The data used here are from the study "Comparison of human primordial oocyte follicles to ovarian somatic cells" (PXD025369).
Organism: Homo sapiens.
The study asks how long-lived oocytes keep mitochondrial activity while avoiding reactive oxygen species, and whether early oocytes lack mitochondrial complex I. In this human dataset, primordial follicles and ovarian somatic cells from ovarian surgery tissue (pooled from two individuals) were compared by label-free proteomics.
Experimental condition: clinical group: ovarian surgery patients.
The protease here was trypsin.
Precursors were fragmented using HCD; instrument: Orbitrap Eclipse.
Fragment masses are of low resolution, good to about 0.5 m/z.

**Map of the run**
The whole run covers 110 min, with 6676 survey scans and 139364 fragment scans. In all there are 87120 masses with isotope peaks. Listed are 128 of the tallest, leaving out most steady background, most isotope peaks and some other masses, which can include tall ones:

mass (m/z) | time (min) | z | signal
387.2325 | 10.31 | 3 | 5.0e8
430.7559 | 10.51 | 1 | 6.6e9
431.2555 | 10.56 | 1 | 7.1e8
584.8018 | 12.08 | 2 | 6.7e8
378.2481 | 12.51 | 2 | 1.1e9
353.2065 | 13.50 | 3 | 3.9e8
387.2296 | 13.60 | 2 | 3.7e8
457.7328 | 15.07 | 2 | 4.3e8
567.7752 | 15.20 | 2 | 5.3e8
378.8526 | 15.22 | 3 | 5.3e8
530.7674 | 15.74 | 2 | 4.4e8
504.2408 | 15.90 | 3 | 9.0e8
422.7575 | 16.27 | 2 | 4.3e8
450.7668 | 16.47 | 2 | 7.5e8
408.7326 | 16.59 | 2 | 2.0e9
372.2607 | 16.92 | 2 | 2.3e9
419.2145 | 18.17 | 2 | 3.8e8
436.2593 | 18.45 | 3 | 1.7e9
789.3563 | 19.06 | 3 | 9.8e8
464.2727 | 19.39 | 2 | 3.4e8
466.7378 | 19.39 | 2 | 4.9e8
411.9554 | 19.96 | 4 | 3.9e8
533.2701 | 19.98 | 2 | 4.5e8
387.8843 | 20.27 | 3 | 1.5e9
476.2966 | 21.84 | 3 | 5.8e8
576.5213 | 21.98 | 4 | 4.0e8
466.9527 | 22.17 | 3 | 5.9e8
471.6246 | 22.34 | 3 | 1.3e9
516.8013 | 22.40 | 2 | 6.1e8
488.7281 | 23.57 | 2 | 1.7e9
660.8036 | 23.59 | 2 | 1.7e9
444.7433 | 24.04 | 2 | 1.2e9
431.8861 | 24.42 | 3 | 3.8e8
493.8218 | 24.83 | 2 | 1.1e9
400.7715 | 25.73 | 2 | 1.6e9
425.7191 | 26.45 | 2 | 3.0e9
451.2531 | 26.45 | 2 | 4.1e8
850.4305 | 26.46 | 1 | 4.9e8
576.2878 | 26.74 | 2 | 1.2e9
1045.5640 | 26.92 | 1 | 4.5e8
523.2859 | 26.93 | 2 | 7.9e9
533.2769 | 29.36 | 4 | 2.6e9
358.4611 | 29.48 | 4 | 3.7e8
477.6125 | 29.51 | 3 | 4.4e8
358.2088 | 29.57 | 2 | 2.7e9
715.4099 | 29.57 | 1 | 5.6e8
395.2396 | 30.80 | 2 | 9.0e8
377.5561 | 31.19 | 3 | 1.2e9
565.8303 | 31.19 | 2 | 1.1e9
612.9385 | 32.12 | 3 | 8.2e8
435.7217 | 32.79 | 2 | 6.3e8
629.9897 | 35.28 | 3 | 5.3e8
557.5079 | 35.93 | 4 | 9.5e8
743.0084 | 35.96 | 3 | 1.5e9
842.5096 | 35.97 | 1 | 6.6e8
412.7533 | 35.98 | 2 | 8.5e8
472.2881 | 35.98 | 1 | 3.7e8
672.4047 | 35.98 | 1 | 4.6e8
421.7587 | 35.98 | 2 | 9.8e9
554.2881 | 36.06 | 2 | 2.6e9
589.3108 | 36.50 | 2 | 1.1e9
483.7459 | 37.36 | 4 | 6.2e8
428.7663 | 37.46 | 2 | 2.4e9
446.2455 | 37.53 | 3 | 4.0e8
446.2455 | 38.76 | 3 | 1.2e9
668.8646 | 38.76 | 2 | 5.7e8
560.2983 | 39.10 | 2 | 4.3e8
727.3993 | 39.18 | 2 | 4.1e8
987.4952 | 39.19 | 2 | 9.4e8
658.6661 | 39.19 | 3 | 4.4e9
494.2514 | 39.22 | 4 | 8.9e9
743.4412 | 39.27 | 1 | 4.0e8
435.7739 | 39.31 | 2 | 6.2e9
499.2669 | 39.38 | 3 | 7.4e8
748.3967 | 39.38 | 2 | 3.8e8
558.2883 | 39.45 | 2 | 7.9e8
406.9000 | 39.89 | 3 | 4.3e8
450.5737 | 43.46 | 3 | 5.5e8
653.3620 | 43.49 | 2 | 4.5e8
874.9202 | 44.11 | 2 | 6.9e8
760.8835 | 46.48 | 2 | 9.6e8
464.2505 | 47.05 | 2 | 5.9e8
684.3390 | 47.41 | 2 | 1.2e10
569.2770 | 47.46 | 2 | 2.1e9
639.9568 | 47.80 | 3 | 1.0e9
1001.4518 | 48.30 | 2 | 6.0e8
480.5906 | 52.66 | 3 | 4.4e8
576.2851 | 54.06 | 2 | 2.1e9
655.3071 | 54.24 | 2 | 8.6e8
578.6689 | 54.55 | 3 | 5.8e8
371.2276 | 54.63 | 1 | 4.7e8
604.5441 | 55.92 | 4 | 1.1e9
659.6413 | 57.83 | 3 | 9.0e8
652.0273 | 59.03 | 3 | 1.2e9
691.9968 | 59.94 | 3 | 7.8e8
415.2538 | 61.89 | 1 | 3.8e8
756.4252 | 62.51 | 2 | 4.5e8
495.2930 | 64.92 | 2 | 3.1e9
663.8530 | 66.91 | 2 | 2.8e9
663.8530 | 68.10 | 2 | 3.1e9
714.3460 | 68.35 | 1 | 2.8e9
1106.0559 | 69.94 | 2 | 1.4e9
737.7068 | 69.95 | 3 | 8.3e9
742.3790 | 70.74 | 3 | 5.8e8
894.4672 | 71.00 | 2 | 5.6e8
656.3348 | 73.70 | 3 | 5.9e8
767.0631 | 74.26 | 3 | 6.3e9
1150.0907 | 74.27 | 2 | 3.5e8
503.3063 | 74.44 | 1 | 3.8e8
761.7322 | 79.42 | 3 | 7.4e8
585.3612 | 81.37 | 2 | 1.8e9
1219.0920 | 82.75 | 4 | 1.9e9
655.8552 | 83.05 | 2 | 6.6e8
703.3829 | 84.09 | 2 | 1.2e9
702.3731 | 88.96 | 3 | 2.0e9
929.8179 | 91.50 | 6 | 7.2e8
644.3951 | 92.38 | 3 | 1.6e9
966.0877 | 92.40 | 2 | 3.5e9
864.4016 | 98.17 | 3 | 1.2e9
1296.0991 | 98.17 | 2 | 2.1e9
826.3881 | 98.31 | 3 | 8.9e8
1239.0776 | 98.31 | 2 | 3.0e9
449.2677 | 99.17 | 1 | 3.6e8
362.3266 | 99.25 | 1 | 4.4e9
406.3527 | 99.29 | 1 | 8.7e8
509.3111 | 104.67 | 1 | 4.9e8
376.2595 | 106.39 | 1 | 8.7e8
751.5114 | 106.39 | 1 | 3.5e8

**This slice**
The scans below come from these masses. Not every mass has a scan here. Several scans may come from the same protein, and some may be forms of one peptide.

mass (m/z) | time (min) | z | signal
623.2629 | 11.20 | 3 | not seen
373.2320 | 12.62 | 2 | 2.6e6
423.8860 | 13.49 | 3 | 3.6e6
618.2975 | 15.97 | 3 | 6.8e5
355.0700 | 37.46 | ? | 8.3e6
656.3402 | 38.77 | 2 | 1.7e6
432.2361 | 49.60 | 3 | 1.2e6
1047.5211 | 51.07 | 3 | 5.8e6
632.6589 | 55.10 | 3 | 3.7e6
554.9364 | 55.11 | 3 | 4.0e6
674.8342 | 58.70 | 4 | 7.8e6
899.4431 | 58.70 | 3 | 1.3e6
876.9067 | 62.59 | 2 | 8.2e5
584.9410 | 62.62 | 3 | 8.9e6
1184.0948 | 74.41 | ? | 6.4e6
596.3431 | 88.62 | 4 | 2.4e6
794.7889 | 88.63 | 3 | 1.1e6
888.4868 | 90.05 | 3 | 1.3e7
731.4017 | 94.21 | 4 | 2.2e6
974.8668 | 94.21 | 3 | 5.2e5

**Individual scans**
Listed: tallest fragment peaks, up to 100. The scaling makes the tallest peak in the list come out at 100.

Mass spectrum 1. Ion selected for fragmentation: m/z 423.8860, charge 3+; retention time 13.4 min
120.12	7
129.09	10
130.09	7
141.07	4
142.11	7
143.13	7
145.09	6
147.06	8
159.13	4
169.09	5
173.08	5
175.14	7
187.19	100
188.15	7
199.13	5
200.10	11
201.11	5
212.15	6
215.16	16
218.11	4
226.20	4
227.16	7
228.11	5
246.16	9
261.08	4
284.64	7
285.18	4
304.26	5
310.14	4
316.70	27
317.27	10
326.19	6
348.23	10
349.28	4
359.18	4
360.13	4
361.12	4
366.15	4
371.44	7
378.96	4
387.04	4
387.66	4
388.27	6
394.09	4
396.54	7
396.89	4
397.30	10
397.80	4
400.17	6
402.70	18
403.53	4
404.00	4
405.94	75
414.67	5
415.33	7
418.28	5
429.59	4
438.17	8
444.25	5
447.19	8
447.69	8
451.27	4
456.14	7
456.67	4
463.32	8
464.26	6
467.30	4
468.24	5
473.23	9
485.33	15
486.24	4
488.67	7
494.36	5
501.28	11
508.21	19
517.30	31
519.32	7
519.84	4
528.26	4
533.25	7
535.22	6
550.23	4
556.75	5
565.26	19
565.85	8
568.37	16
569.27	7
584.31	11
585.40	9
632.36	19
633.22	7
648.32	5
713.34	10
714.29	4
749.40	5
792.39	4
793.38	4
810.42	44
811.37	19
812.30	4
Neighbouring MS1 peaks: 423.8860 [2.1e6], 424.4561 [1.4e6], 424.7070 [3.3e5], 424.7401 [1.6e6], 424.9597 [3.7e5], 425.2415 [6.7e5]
Shortlist:
1. TLSGTPEVHSNK 0.98
Protein: Collagen alpha-3(VI) chain (COL6A3, P12111)
Ion assignments:
mz,ion
129.09,y1-H2O
147.06,y1
187.19,a2
215.16,b2
261.08,y2
348.23,y3
359.18,b4
405.94,y7++
467.30,y4-H2O
485.33,y4
486.24,y4 M+1
584.31,y5
713.34,y6
714.29,y6 M+1
810.42,y7
811.37,y7 M+1

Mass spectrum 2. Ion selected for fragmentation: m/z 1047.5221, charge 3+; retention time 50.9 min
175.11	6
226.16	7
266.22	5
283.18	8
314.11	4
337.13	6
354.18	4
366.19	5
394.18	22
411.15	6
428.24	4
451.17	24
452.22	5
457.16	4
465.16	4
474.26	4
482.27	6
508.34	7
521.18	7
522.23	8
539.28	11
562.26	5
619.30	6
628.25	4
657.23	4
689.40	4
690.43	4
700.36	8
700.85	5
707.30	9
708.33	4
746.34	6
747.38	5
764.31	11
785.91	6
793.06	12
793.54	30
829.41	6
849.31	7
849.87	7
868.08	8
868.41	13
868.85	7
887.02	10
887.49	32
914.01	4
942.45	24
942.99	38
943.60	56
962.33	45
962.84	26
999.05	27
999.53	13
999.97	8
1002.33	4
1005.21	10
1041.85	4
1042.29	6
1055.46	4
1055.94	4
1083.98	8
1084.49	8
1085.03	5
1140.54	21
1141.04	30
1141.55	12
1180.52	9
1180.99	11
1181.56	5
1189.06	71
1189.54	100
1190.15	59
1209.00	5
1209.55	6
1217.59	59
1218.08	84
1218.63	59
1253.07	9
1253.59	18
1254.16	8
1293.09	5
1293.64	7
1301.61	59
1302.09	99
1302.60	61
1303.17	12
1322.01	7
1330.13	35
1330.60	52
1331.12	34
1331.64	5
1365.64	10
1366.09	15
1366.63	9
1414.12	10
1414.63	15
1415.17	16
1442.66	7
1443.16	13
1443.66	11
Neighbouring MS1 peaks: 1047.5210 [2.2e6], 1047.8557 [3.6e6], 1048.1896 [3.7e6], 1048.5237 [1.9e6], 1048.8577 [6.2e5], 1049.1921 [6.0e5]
Shortlist:
1. GAQGPAGPAGPP(ox)GLIGEQGISGPRGSGGAAGAP(ox)GER 0.75
Protein: Collagen alpha-3(VI) chain (COL6A3, P12111), if the peptide is right
Ion assignments:
mz,ion
175.11,y1
314.11,b4
394.18,b5-NH3
411.15,b5
457.16,y4-NH3
465.16,b6-NH3
474.26,y4
482.27,b6
521.18,b7-H2O
522.23,b7-NH3
539.28,b7
689.40,b9-H2O
700.36,y16++
707.30,b9
708.33,b9 M+1
746.34,b10-H2O
764.31,b10
793.54,y26+++
868.41,y29+++
887.49,y30+++
914.01,y20++
942.45,y21++
943.60,b22++
962.33,y33+++
999.05,y22++
1002.33,y12
1005.21,y34+++
1055.46,y23++
1083.98,y24++
1141.04,y25++
1189.54,y26++
1218.08,y27++
1253.59,y28++
1302.09,y29++
1330.60,y30++
1366.09,y31++
1414.63,y32++
1443.16,y33++
1443.66,b17

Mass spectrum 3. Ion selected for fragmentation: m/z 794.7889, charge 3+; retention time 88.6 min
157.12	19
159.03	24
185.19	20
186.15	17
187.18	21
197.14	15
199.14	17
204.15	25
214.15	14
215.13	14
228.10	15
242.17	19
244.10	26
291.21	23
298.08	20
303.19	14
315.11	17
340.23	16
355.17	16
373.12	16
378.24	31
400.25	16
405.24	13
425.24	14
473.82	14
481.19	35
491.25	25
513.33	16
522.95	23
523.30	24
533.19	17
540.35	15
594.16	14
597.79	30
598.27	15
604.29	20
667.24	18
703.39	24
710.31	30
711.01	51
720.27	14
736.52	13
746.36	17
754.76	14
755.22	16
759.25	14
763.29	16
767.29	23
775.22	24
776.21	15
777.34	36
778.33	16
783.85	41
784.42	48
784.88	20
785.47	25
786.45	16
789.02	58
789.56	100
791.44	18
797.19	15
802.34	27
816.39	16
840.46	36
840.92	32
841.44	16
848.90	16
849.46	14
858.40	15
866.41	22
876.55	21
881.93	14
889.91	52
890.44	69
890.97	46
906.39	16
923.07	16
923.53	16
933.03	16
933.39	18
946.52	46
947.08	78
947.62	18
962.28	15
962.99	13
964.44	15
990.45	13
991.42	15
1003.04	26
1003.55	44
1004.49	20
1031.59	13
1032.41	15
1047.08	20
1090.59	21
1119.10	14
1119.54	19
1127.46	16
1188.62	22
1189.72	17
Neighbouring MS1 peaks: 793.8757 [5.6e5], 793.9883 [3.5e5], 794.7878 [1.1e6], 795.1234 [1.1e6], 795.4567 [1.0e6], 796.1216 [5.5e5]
Shortlist:
1. RPLGSRIEEGVPQFLVLISSGK 0.99
Protein: Collagen alpha-3(VI) chain (COL6A3, P12111)
Ion assignments:
mz,ion
204.15,y2
291.21,y3
378.24,y4
491.25,y5
597.79,b11++
604.29,y6
703.39,y7
710.31,b13++
784.42,b14++
789.02,parent-H2O+++
816.39,y8
840.46,b15++
858.40,y16++
890.44,b16++
946.52,b17++
1003.55,b18++
1188.62,y11
1189.72,y11 M+1

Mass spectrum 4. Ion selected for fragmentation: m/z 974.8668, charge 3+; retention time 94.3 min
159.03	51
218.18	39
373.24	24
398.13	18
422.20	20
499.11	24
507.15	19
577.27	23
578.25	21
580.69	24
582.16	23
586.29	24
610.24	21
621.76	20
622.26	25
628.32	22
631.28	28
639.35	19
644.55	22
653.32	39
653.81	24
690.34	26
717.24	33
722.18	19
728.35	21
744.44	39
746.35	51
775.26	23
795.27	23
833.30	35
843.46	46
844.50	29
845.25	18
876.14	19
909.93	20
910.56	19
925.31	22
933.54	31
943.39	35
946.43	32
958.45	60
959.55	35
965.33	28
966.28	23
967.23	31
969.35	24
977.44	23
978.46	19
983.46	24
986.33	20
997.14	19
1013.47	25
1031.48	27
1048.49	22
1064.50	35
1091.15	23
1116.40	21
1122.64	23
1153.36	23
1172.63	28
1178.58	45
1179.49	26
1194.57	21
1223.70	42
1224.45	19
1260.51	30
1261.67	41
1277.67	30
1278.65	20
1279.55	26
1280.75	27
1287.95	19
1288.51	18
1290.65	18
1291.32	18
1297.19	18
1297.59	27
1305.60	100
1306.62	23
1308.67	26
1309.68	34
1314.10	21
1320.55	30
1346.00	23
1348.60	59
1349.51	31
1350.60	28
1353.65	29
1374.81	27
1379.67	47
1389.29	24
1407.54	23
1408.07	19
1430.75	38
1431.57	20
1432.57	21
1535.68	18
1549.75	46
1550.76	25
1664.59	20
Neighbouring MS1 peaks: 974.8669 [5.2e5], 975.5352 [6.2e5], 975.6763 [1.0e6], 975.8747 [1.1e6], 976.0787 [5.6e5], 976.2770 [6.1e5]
Shortlist:
1. RDIVFLVDGSSALGLANFNAIRDFIAK 0.99
Protein: Collagen alpha-3(VI) chain (COL6A3, P12111)
Ion assignments:
mz,ion
218.18,y2
422.20,b7++
631.28,b5
690.34,y12++
744.44,b6
775.26,y14++
843.46,b7
933.54,y8
958.45,b8
959.55,b8 M+1
983.46,y19++
1031.48,b20++ or y20-H2O++
1194.57,y10
1290.65,y11-H2O
1308.67,y11
1353.65,b25++
1374.81,y26-H2O++
1379.67,y12
1430.75,b14
1431.57,b14 M+1
1549.75,y14
1550.76,y14 M+1

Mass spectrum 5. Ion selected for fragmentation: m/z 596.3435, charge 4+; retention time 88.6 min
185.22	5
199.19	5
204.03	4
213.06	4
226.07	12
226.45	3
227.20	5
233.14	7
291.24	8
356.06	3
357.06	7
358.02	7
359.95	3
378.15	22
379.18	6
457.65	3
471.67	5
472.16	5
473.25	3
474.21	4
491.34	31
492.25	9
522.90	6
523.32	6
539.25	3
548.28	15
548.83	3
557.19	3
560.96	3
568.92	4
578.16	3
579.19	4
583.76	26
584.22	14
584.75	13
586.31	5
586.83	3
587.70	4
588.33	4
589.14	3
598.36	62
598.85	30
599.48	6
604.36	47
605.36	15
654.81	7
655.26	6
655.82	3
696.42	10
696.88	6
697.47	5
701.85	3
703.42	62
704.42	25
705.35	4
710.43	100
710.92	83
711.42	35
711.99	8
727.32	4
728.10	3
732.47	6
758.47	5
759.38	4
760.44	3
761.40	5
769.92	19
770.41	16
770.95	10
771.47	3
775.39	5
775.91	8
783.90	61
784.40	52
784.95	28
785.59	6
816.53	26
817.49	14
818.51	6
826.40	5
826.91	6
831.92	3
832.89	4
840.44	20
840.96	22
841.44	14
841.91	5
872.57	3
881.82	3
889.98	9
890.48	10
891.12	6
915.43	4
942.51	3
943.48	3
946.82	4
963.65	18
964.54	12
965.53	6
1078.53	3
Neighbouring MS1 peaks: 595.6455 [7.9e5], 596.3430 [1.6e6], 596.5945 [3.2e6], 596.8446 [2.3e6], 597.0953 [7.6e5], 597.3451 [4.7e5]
Same neutral mass as scan 3, in a different charge state and at about the same time. Shared peaks include scan 3's b13++, b16++, y3, y4, y5, y6, y7 and y8.
Shortlist:
1. RPLGSRIEEGVPQFLVLISSGK 0.90
Protein: Collagen alpha-3(VI) chain (COL6A3, P12111)
Ion assignments:
mz,ion
291.24,y3
378.15,y4
379.18,y4 M+1
491.34,y5
492.25,y5 M+1
548.28,b10++
604.36,y6
605.36,y6 M+1
703.42,y7
704.42,y7 M+1
710.43,b13++
783.90,b14++
816.53,y8
817.49,y8 M+1
840.96,b15++
890.48,b16++
963.65,y9
964.54,y9 M+1
1078.53,b10-NH3

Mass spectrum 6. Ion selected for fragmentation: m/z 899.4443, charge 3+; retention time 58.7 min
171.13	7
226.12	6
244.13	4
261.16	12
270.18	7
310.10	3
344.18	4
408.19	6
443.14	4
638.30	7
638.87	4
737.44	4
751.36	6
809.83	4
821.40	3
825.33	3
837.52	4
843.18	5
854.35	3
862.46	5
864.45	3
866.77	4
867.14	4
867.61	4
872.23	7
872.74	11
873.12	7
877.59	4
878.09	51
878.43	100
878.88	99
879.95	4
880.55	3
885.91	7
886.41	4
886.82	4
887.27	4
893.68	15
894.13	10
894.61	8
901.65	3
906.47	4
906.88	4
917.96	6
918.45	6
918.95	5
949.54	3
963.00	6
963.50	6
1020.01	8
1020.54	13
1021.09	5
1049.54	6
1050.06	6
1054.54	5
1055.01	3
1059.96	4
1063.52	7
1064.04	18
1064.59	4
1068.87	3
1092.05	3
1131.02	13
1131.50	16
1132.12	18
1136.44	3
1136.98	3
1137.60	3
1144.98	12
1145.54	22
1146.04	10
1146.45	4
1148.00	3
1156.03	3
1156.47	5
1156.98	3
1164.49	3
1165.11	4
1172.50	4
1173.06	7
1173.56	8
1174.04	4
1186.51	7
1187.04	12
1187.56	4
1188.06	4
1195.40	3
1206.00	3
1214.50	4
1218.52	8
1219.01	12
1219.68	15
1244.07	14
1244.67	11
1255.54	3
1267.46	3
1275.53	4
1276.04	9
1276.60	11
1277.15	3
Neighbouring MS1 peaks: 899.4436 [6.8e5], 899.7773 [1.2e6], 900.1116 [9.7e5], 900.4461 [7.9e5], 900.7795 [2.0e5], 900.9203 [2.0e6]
Shortlist:
1. VAVVQYSDRTRPEFYLNSYM(ox)NK 0.99
Protein: Collagen alpha-3(VI) chain (COL6A3, P12111)
Ion assignments:
mz,ion
171.13,b2
261.16,y2
270.18,b3
408.19,y3
862.46,b8
893.68,parent-H2O+++
917.96,y14++
1020.01,b17++
1145.54,b19++
1195.40,y9
1219.01,b20++
1276.04,b21++

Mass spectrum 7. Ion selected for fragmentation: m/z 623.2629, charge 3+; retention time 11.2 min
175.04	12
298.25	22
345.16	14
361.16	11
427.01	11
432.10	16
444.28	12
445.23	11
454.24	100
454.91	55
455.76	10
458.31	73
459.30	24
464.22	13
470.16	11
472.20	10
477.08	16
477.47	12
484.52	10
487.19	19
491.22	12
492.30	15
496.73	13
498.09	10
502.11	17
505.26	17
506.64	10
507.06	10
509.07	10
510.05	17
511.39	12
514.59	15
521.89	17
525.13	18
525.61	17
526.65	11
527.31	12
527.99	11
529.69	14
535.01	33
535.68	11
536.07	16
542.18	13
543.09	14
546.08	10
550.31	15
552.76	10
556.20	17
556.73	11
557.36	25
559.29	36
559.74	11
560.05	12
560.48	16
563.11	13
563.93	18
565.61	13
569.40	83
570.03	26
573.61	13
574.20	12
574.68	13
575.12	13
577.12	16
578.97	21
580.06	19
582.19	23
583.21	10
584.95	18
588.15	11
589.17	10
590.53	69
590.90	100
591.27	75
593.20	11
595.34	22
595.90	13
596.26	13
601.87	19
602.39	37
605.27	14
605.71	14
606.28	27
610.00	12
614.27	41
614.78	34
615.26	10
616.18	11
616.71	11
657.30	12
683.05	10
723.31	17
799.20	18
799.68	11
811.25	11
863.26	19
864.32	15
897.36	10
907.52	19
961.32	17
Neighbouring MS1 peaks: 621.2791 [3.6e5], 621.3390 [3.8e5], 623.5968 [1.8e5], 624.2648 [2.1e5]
Shortlist:
1. S(ph)SGRSGSM(ox)DPSGAHPSVR 0.50
2. SS(ph)GRSGSM(ox)DPSGAHPSVR 0.25
3. SSGRS(ph)GSM(ox)DPSGAHPSVR 0.15
Protein: KH domain-containing, RNA-binding, signal transduction-associated protein 1 (KHDRBS1, Q07666)
Ion assignments (best match):
mz,ion
175.04,y1
361.16,y3
454.24,y9++
458.31,y4
459.30,y4 M+1
529.69,b10++
590.90,parent-H3PO4+++
595.34,y5
601.87,b12++
723.31,y7
907.52,y9
961.32,b9

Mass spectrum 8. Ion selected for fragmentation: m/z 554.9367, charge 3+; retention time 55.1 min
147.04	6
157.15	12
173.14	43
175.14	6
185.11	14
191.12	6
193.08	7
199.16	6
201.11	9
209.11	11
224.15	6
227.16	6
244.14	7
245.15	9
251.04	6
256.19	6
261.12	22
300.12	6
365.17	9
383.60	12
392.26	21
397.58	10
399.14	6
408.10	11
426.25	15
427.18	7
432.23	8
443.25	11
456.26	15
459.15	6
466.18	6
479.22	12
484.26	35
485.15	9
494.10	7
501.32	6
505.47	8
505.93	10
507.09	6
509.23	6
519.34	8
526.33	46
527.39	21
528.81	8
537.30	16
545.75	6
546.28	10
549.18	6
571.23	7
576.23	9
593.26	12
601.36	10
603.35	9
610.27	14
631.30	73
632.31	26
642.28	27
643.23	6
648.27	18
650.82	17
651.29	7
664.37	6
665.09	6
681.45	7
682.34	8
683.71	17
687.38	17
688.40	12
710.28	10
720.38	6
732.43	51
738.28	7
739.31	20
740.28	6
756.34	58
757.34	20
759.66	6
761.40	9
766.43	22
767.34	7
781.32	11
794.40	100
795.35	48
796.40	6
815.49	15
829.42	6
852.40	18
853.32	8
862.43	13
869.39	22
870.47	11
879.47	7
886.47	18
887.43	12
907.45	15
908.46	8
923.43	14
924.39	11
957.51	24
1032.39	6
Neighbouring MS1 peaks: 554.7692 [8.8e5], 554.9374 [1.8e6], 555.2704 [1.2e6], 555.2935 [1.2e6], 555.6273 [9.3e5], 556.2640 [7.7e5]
Shortlist:
1. TRPEFYLNSYMNK 0.98
Protein: Collagen alpha-3(VI) chain (COL6A3, P12111)
Ion assignments:
mz,ion
147.04,y1
244.14,y2-NH3
261.12,y2
392.26,y3
456.26,a4
484.26,b4
485.15,b4 M+1
603.35,a5
631.30,b5
632.31,b5 M+1
642.28,y5
643.23,y5 M+1
738.28,y6-H2O
739.31,y6-NH3
740.28,y6-NH3 M+1
756.34,y6
757.34,y6 M+1
781.32,y12++
794.40,b6
795.35,b6 M+1
852.40,y7-NH3
853.32,y7-NH3 M+1
869.39,y7
870.47,y7 M+1
907.45,b7
908.46,b7 M+1
1032.39,y8

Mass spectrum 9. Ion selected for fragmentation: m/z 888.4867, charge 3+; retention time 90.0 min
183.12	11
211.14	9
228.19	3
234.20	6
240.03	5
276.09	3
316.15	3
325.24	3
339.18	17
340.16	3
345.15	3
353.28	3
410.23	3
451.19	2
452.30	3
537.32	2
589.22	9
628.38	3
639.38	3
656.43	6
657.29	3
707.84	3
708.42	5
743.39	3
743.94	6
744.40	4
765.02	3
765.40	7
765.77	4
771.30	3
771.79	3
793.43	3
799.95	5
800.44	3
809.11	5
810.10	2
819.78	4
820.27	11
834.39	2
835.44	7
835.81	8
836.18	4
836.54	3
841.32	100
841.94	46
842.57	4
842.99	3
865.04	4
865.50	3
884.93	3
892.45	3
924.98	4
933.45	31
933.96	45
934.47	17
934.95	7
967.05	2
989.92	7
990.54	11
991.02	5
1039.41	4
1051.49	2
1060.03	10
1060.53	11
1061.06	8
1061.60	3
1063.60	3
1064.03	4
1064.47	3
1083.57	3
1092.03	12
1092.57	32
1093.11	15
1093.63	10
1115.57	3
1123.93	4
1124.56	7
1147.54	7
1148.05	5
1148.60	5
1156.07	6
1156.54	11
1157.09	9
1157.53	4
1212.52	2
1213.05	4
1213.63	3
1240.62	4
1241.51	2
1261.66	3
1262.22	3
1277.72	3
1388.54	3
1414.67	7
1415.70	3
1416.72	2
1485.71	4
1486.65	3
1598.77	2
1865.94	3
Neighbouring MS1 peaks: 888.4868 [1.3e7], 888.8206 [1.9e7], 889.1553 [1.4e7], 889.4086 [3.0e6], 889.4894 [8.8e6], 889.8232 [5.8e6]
Shortlist:
1. AAPLQGM(ox)LPGLLAPLRTLSGTPEESK 0.99
Protein: a variant or close relative of Collagen alpha-3(VI) chain (COL6A3, P12111)
Ion assignments:
mz,ion
234.20,y2
240.03,b3
345.15,y3-H2O
353.28,b4
589.22,y5
707.84,y13++
743.39,y14++
834.39,y8
841.32,y24+++
884.93,y17++
933.96,y18++
990.54,y19++
1063.60,y20++
1092.57,y21++
1156.54,y22++
1414.67,y13
1415.70,y13 M+1
1485.71,y14
1486.65,y14 M+1
1865.94,y18

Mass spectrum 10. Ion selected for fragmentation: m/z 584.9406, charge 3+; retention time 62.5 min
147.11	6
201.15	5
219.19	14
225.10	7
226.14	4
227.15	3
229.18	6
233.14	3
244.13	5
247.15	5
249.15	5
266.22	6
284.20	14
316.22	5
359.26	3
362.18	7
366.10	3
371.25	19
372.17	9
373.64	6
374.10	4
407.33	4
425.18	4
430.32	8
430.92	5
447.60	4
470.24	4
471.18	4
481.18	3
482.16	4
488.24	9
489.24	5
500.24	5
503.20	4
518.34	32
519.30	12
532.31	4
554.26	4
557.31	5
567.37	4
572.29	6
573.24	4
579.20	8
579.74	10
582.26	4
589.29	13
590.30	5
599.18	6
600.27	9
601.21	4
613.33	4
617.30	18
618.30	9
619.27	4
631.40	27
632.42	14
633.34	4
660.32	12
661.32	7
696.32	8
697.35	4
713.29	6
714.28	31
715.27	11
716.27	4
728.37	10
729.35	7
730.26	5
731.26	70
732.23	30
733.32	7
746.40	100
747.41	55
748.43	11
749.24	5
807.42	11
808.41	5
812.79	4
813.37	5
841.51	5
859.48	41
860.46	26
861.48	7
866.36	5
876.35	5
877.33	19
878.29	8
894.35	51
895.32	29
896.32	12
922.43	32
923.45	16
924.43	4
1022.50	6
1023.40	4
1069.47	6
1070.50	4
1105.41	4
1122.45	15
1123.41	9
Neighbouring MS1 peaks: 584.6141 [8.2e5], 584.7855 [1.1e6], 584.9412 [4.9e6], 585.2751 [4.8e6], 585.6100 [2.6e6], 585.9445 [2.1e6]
Shortlist:
1. KDDEENYLDLFSHK 0.99
Protein: KH domain-containing, RNA-binding, signal transduction-associated protein 1 (KHDRBS1, Q07666)
Ion assignments:
mz,ion
147.11,y1
244.13,b2
266.22,y2-H2O
284.20,y2
359.26,b3
371.25,y3
430.32,y7++
470.24,b4-H2O
471.18,b4-NH3
488.24,b4
500.24,y4-H2O
518.34,y4
519.30,y4 M+1
579.20,parent-H2O+++
589.29,a5
600.27,b5-NH3
601.21,b5-NH3 M+1
613.33,y5-H2O
617.30,b5
631.40,y5
632.42,y5 M+1
713.29,b6-H2O
714.28,b6-NH3
715.27,b6-NH3 M+1
728.37,y6-H2O
731.26,b6
732.23,b6 M+1
746.40,y6
747.41,y6 M+1
859.48,y7
860.46,y7 M+1
876.35,b7-H2O
877.33,b7-NH3
878.29,b7-NH3 M+1
894.35,b7
895.32,b7 M+1
1022.50,y8
1023.40,y8 M+1
1122.45,b9
1123.41,b9 M+1

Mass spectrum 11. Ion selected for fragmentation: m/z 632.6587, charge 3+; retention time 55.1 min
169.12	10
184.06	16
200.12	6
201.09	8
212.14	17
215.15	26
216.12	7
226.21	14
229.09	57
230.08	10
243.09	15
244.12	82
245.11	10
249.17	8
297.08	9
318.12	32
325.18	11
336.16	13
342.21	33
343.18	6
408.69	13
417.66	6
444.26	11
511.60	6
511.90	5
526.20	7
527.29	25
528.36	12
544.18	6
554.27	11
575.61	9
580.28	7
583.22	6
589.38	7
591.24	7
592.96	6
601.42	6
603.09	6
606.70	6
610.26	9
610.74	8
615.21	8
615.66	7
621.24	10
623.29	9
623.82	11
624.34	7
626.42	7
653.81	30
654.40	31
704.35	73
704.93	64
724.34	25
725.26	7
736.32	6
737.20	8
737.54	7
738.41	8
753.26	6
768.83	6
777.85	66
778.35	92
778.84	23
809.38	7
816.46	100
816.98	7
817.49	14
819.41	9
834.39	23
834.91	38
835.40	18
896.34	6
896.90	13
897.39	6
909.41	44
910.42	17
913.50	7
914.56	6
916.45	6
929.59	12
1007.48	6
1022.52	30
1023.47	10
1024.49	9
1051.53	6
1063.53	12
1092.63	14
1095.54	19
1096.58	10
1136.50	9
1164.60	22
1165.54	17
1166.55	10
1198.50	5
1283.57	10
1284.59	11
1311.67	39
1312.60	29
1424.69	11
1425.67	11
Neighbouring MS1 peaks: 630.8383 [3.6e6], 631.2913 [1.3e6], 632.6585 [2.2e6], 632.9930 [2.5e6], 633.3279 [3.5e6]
Shortlist:
1. NNLFTSSAGYRAAEGIPK 0.90
Protein: Collagen alpha-3(VI) chain (COL6A3, P12111)
Ion assignments:
mz,ion
201.09,a2
212.14,b2-NH3
226.21,y2-H2O
229.09,b2
244.12,y2
325.18,b3-NH3
342.21,b3
526.20,y5-NH3
601.42,y12-H2O++
610.26,y12++
653.81,y13++
704.35,y14++
736.32,a7
778.35,y15++
834.91,y16++

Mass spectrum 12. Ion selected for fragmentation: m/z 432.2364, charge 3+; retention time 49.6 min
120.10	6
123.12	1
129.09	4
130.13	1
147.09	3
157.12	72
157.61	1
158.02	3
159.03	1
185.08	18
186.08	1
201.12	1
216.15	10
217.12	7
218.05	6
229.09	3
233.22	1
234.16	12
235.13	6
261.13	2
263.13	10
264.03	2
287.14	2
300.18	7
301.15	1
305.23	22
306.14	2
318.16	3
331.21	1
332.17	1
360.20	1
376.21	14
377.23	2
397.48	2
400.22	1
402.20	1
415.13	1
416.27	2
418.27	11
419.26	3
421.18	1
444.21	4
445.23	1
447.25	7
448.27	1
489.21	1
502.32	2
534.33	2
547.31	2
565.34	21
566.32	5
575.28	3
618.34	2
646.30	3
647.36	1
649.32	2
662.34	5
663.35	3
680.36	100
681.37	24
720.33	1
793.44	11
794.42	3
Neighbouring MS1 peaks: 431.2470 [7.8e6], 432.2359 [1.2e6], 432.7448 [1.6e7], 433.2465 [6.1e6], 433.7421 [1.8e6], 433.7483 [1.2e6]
Shortlist:
1. RSSIMAFAIGNK 0.99
Protein: Collagen alpha-3(VI) chain (COL6A3, P12111)
Ion assignments:
mz,ion
120.10,imm F
147.09,y1
157.12,b3-H2O++
216.15,a2 or y4++
300.18,y3-H2O
318.16,y3
397.48,b7++
444.21,b4
445.23,b4 M+1
502.32,y5
575.28,b5
646.30,b6
647.36,b6 M+1
793.44,b7
794.42,b7 M+1

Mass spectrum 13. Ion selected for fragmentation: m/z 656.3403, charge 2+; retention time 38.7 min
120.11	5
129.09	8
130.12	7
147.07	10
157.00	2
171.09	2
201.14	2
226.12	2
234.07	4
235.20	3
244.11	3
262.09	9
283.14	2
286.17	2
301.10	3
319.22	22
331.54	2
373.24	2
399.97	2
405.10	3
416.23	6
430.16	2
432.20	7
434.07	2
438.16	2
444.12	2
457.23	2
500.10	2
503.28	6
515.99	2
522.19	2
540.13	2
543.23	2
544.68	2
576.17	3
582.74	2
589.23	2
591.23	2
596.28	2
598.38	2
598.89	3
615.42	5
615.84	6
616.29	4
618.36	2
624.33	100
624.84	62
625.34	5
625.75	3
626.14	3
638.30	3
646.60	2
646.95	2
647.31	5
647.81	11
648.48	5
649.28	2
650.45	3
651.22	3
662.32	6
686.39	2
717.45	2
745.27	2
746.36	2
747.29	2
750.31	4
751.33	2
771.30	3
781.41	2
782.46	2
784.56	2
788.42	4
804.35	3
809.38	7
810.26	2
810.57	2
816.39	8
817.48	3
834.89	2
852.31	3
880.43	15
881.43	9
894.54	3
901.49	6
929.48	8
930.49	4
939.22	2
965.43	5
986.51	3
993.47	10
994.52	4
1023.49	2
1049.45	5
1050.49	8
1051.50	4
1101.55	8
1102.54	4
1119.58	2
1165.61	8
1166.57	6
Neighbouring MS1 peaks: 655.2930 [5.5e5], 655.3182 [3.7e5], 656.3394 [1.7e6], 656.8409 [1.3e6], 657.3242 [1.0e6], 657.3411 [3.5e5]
Shortlist:
1. RSSIM(ox)AFAIGN(deam)K 0.99
Protein: Collagen alpha-3(VI) chain (COL6A3, P12111)
Ion assignments:
mz,ion
120.11,imm F
129.09,a1 or y1-H2O
147.07,y1
226.12,b2-H2O
262.09,y2
301.10,y3-H2O
319.22,y3
416.23,a4
432.20,y4
503.28,y5
591.23,b5
662.32,b6
809.38,b7
810.26,b7 M+1
880.43,b8
881.43,b8 M+1
993.47,b9
994.52,b9 M+1
1050.49,b10
1165.61,b11
1166.57,b11 M+1

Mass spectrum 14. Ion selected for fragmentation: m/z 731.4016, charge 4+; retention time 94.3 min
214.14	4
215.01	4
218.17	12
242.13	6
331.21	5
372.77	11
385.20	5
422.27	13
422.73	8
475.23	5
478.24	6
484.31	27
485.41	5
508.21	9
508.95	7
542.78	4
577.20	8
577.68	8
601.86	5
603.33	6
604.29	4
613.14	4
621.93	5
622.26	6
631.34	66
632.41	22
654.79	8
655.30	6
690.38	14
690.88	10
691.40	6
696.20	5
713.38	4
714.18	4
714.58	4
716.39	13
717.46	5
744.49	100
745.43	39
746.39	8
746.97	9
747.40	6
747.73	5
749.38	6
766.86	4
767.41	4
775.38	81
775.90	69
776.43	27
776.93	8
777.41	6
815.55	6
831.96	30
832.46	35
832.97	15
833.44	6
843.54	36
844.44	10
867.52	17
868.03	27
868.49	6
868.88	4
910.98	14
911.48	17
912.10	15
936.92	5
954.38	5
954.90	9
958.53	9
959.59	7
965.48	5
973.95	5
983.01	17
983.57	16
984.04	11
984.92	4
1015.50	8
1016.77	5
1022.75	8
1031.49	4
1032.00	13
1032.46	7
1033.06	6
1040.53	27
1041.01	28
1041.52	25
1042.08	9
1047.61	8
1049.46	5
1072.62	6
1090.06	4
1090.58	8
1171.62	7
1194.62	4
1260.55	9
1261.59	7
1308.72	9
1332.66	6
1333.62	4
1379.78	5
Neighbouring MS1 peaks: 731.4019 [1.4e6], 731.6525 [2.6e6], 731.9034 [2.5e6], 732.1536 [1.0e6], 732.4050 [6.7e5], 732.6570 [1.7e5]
Same neutral mass as scan 4, at another charge and at about the same time. Shared peaks include scan 4's b8, y2, y10, y11, y12, y12++, y14++ and y19++.
Shortlist:
1. RDIVFLVDGSSALGLANFNAIRDFIAK 0.99
Protein: Collagen alpha-3(VI) chain (COL6A3, P12111)
Ion assignments:
mz,ion
218.17,y2
331.21,y3
372.77,b6++
385.20,b3
422.27,b7++
478.24,y4
484.31,b4
485.41,b4 M+1
508.21,b9++
631.34,b5
632.41,b5 M+1
690.38,y12++
744.49,b6
745.43,b6 M+1
746.97,y13++
749.38,y6
775.38,y14++
832.46,y15++
843.54,b7
844.44,b7 M+1
867.52,y16++
911.48,y17++
954.90,y18++
958.53,b8
959.59,b8 M+1
983.01,y19++
1015.50,b9
1041.01,y20++
1047.61,y9
1090.58,y21++
1171.62,b11-H2O
1194.62,y10
1260.55,b12
1261.59,b12 M+1
1308.72,y11
1379.78,y12

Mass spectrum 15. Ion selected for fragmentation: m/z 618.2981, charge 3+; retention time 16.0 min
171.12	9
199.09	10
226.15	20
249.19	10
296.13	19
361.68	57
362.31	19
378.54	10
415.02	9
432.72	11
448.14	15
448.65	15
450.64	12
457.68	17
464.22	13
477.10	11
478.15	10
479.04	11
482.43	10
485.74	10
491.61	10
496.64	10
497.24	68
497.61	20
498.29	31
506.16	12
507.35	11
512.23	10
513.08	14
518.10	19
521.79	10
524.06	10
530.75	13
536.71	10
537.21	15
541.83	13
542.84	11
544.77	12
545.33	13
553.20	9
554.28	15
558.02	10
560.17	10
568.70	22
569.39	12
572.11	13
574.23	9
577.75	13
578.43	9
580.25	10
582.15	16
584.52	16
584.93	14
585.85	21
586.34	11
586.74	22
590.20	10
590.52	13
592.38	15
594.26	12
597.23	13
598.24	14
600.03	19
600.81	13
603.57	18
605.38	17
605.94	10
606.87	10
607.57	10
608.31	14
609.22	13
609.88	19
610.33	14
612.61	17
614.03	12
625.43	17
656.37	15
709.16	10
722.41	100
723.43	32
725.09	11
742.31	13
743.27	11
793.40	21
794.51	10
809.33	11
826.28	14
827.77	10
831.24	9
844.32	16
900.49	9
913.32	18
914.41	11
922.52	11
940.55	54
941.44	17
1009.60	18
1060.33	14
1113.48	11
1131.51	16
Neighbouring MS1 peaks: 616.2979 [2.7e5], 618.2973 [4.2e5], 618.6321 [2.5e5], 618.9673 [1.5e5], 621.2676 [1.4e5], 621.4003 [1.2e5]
Shortlist:
1. TPGNGDGGSTSEAPQPPRK 0.99
Protein: Mortality factor 4-like protein 2 (MORF4L2, Q15014)
Ion assignments:
mz,ion
171.12,a2
199.09,b2
361.68,y6++
497.24,y4
530.75,b12++
612.61,parent-H2O+++
625.43,y5
656.37,b8 or y13++
722.41,y6
723.43,y6 M+1
742.31,y15++
793.40,y7
794.51,y7 M+1
844.32,b10
922.52,y8
1009.60,y9
1060.33,b12
1131.51,b13

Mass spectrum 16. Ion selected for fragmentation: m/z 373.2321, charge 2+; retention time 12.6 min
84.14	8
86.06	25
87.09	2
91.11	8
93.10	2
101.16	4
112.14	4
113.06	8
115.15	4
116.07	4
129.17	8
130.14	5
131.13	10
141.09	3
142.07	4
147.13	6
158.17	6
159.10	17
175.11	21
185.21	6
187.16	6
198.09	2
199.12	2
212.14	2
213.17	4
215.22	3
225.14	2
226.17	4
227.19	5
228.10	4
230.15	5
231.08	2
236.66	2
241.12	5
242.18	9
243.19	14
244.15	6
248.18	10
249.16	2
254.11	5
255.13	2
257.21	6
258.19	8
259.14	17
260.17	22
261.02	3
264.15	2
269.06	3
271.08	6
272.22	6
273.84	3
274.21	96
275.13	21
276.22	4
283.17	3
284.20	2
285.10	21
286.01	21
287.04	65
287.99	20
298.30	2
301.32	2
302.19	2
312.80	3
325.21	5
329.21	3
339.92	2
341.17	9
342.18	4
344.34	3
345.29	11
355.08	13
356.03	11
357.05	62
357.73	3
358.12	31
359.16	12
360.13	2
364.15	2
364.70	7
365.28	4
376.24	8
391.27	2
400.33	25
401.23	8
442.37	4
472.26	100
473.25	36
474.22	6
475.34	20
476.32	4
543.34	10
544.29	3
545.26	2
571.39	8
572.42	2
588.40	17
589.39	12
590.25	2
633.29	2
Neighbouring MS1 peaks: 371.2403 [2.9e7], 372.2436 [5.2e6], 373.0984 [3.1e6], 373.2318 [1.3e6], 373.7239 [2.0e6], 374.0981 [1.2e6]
Shortlist:
1. SALSIVR 0.50
Ion assignments:
mz,ion
86.06,imm L/I
131.13,a2
141.09,b2-H2O
159.10,b2
175.11,y1
254.11,b3-H2O
257.21,y2-NH3
272.22,b3
274.21,y2
341.17,b4-H2O
472.26,b5
473.25,b5 M+1
543.34,a6
571.39,b6
572.42,b6 M+1

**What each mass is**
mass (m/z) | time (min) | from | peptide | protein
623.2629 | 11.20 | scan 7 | S(ph)SGRSGSM(ox)DPSGAHPSVR (site uncertain) | KHDRBS1
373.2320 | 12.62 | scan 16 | SALSIVR (only a guess) | -
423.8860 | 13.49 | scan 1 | TLSGTPEVHSNK | COL6A3
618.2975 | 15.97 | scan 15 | TPGNGDGGSTSEAPQPPRK | MORF4L2
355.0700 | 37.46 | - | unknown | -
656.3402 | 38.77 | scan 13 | RSSIM(ox)AFAIGN(deam)K | COL6A3
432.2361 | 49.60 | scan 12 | RSSIMAFAIGNK | COL6A3
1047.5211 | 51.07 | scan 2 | GAQGPAGPAGPP(ox)GLIGEQGISGPRGSGGAAGAP(ox)GER (uncertain) | COL6A3, if the peptide is right
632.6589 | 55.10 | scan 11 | NNLFTSSAGYRAAEGIPK | COL6A3
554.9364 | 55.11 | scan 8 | TRPEFYLNSYMNK | COL6A3
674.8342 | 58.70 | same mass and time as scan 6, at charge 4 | VAVVQYSDRTRPEFYLNSYM(ox)NK | COL6A3
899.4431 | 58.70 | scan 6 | VAVVQYSDRTRPEFYLNSYM(ox)NK | COL6A3
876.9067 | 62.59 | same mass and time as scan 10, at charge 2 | KDDEENYLDLFSHK | KHDRBS1
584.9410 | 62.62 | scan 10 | KDDEENYLDLFSHK | KHDRBS1
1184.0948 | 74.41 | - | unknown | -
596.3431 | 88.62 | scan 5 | RPLGSRIEEGVPQFLVLISSGK | COL6A3
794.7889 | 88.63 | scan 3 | RPLGSRIEEGVPQFLVLISSGK | COL6A3
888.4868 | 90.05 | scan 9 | AAPLQGM(ox)LPGLLAPLRTLSGTPEESK | a variant or close relative of COL6A3
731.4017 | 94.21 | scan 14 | RDIVFLVDGSSALGLANFNAIRDFIAK | COL6A3
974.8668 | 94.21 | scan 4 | RDIVFLVDGSSALGLANFNAIRDFIAK | COL6A3

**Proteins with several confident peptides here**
- Scans 1, 3, 4, 5, 6, 8, 9, 11, 12, 13 and 14: 8 peptides of Collagen alpha-3(VI) chain (COL6A3, P12111) or of its close relatives. Scan 2 may belong here too.
- Scans 7 and 10: 2 peptides of KH domain-containing, RNA-binding, signal transduction-associated protein 1 (KHDRBS1, Q07666). These scans cover residues 14-31 and 139-152 of its 443 residues.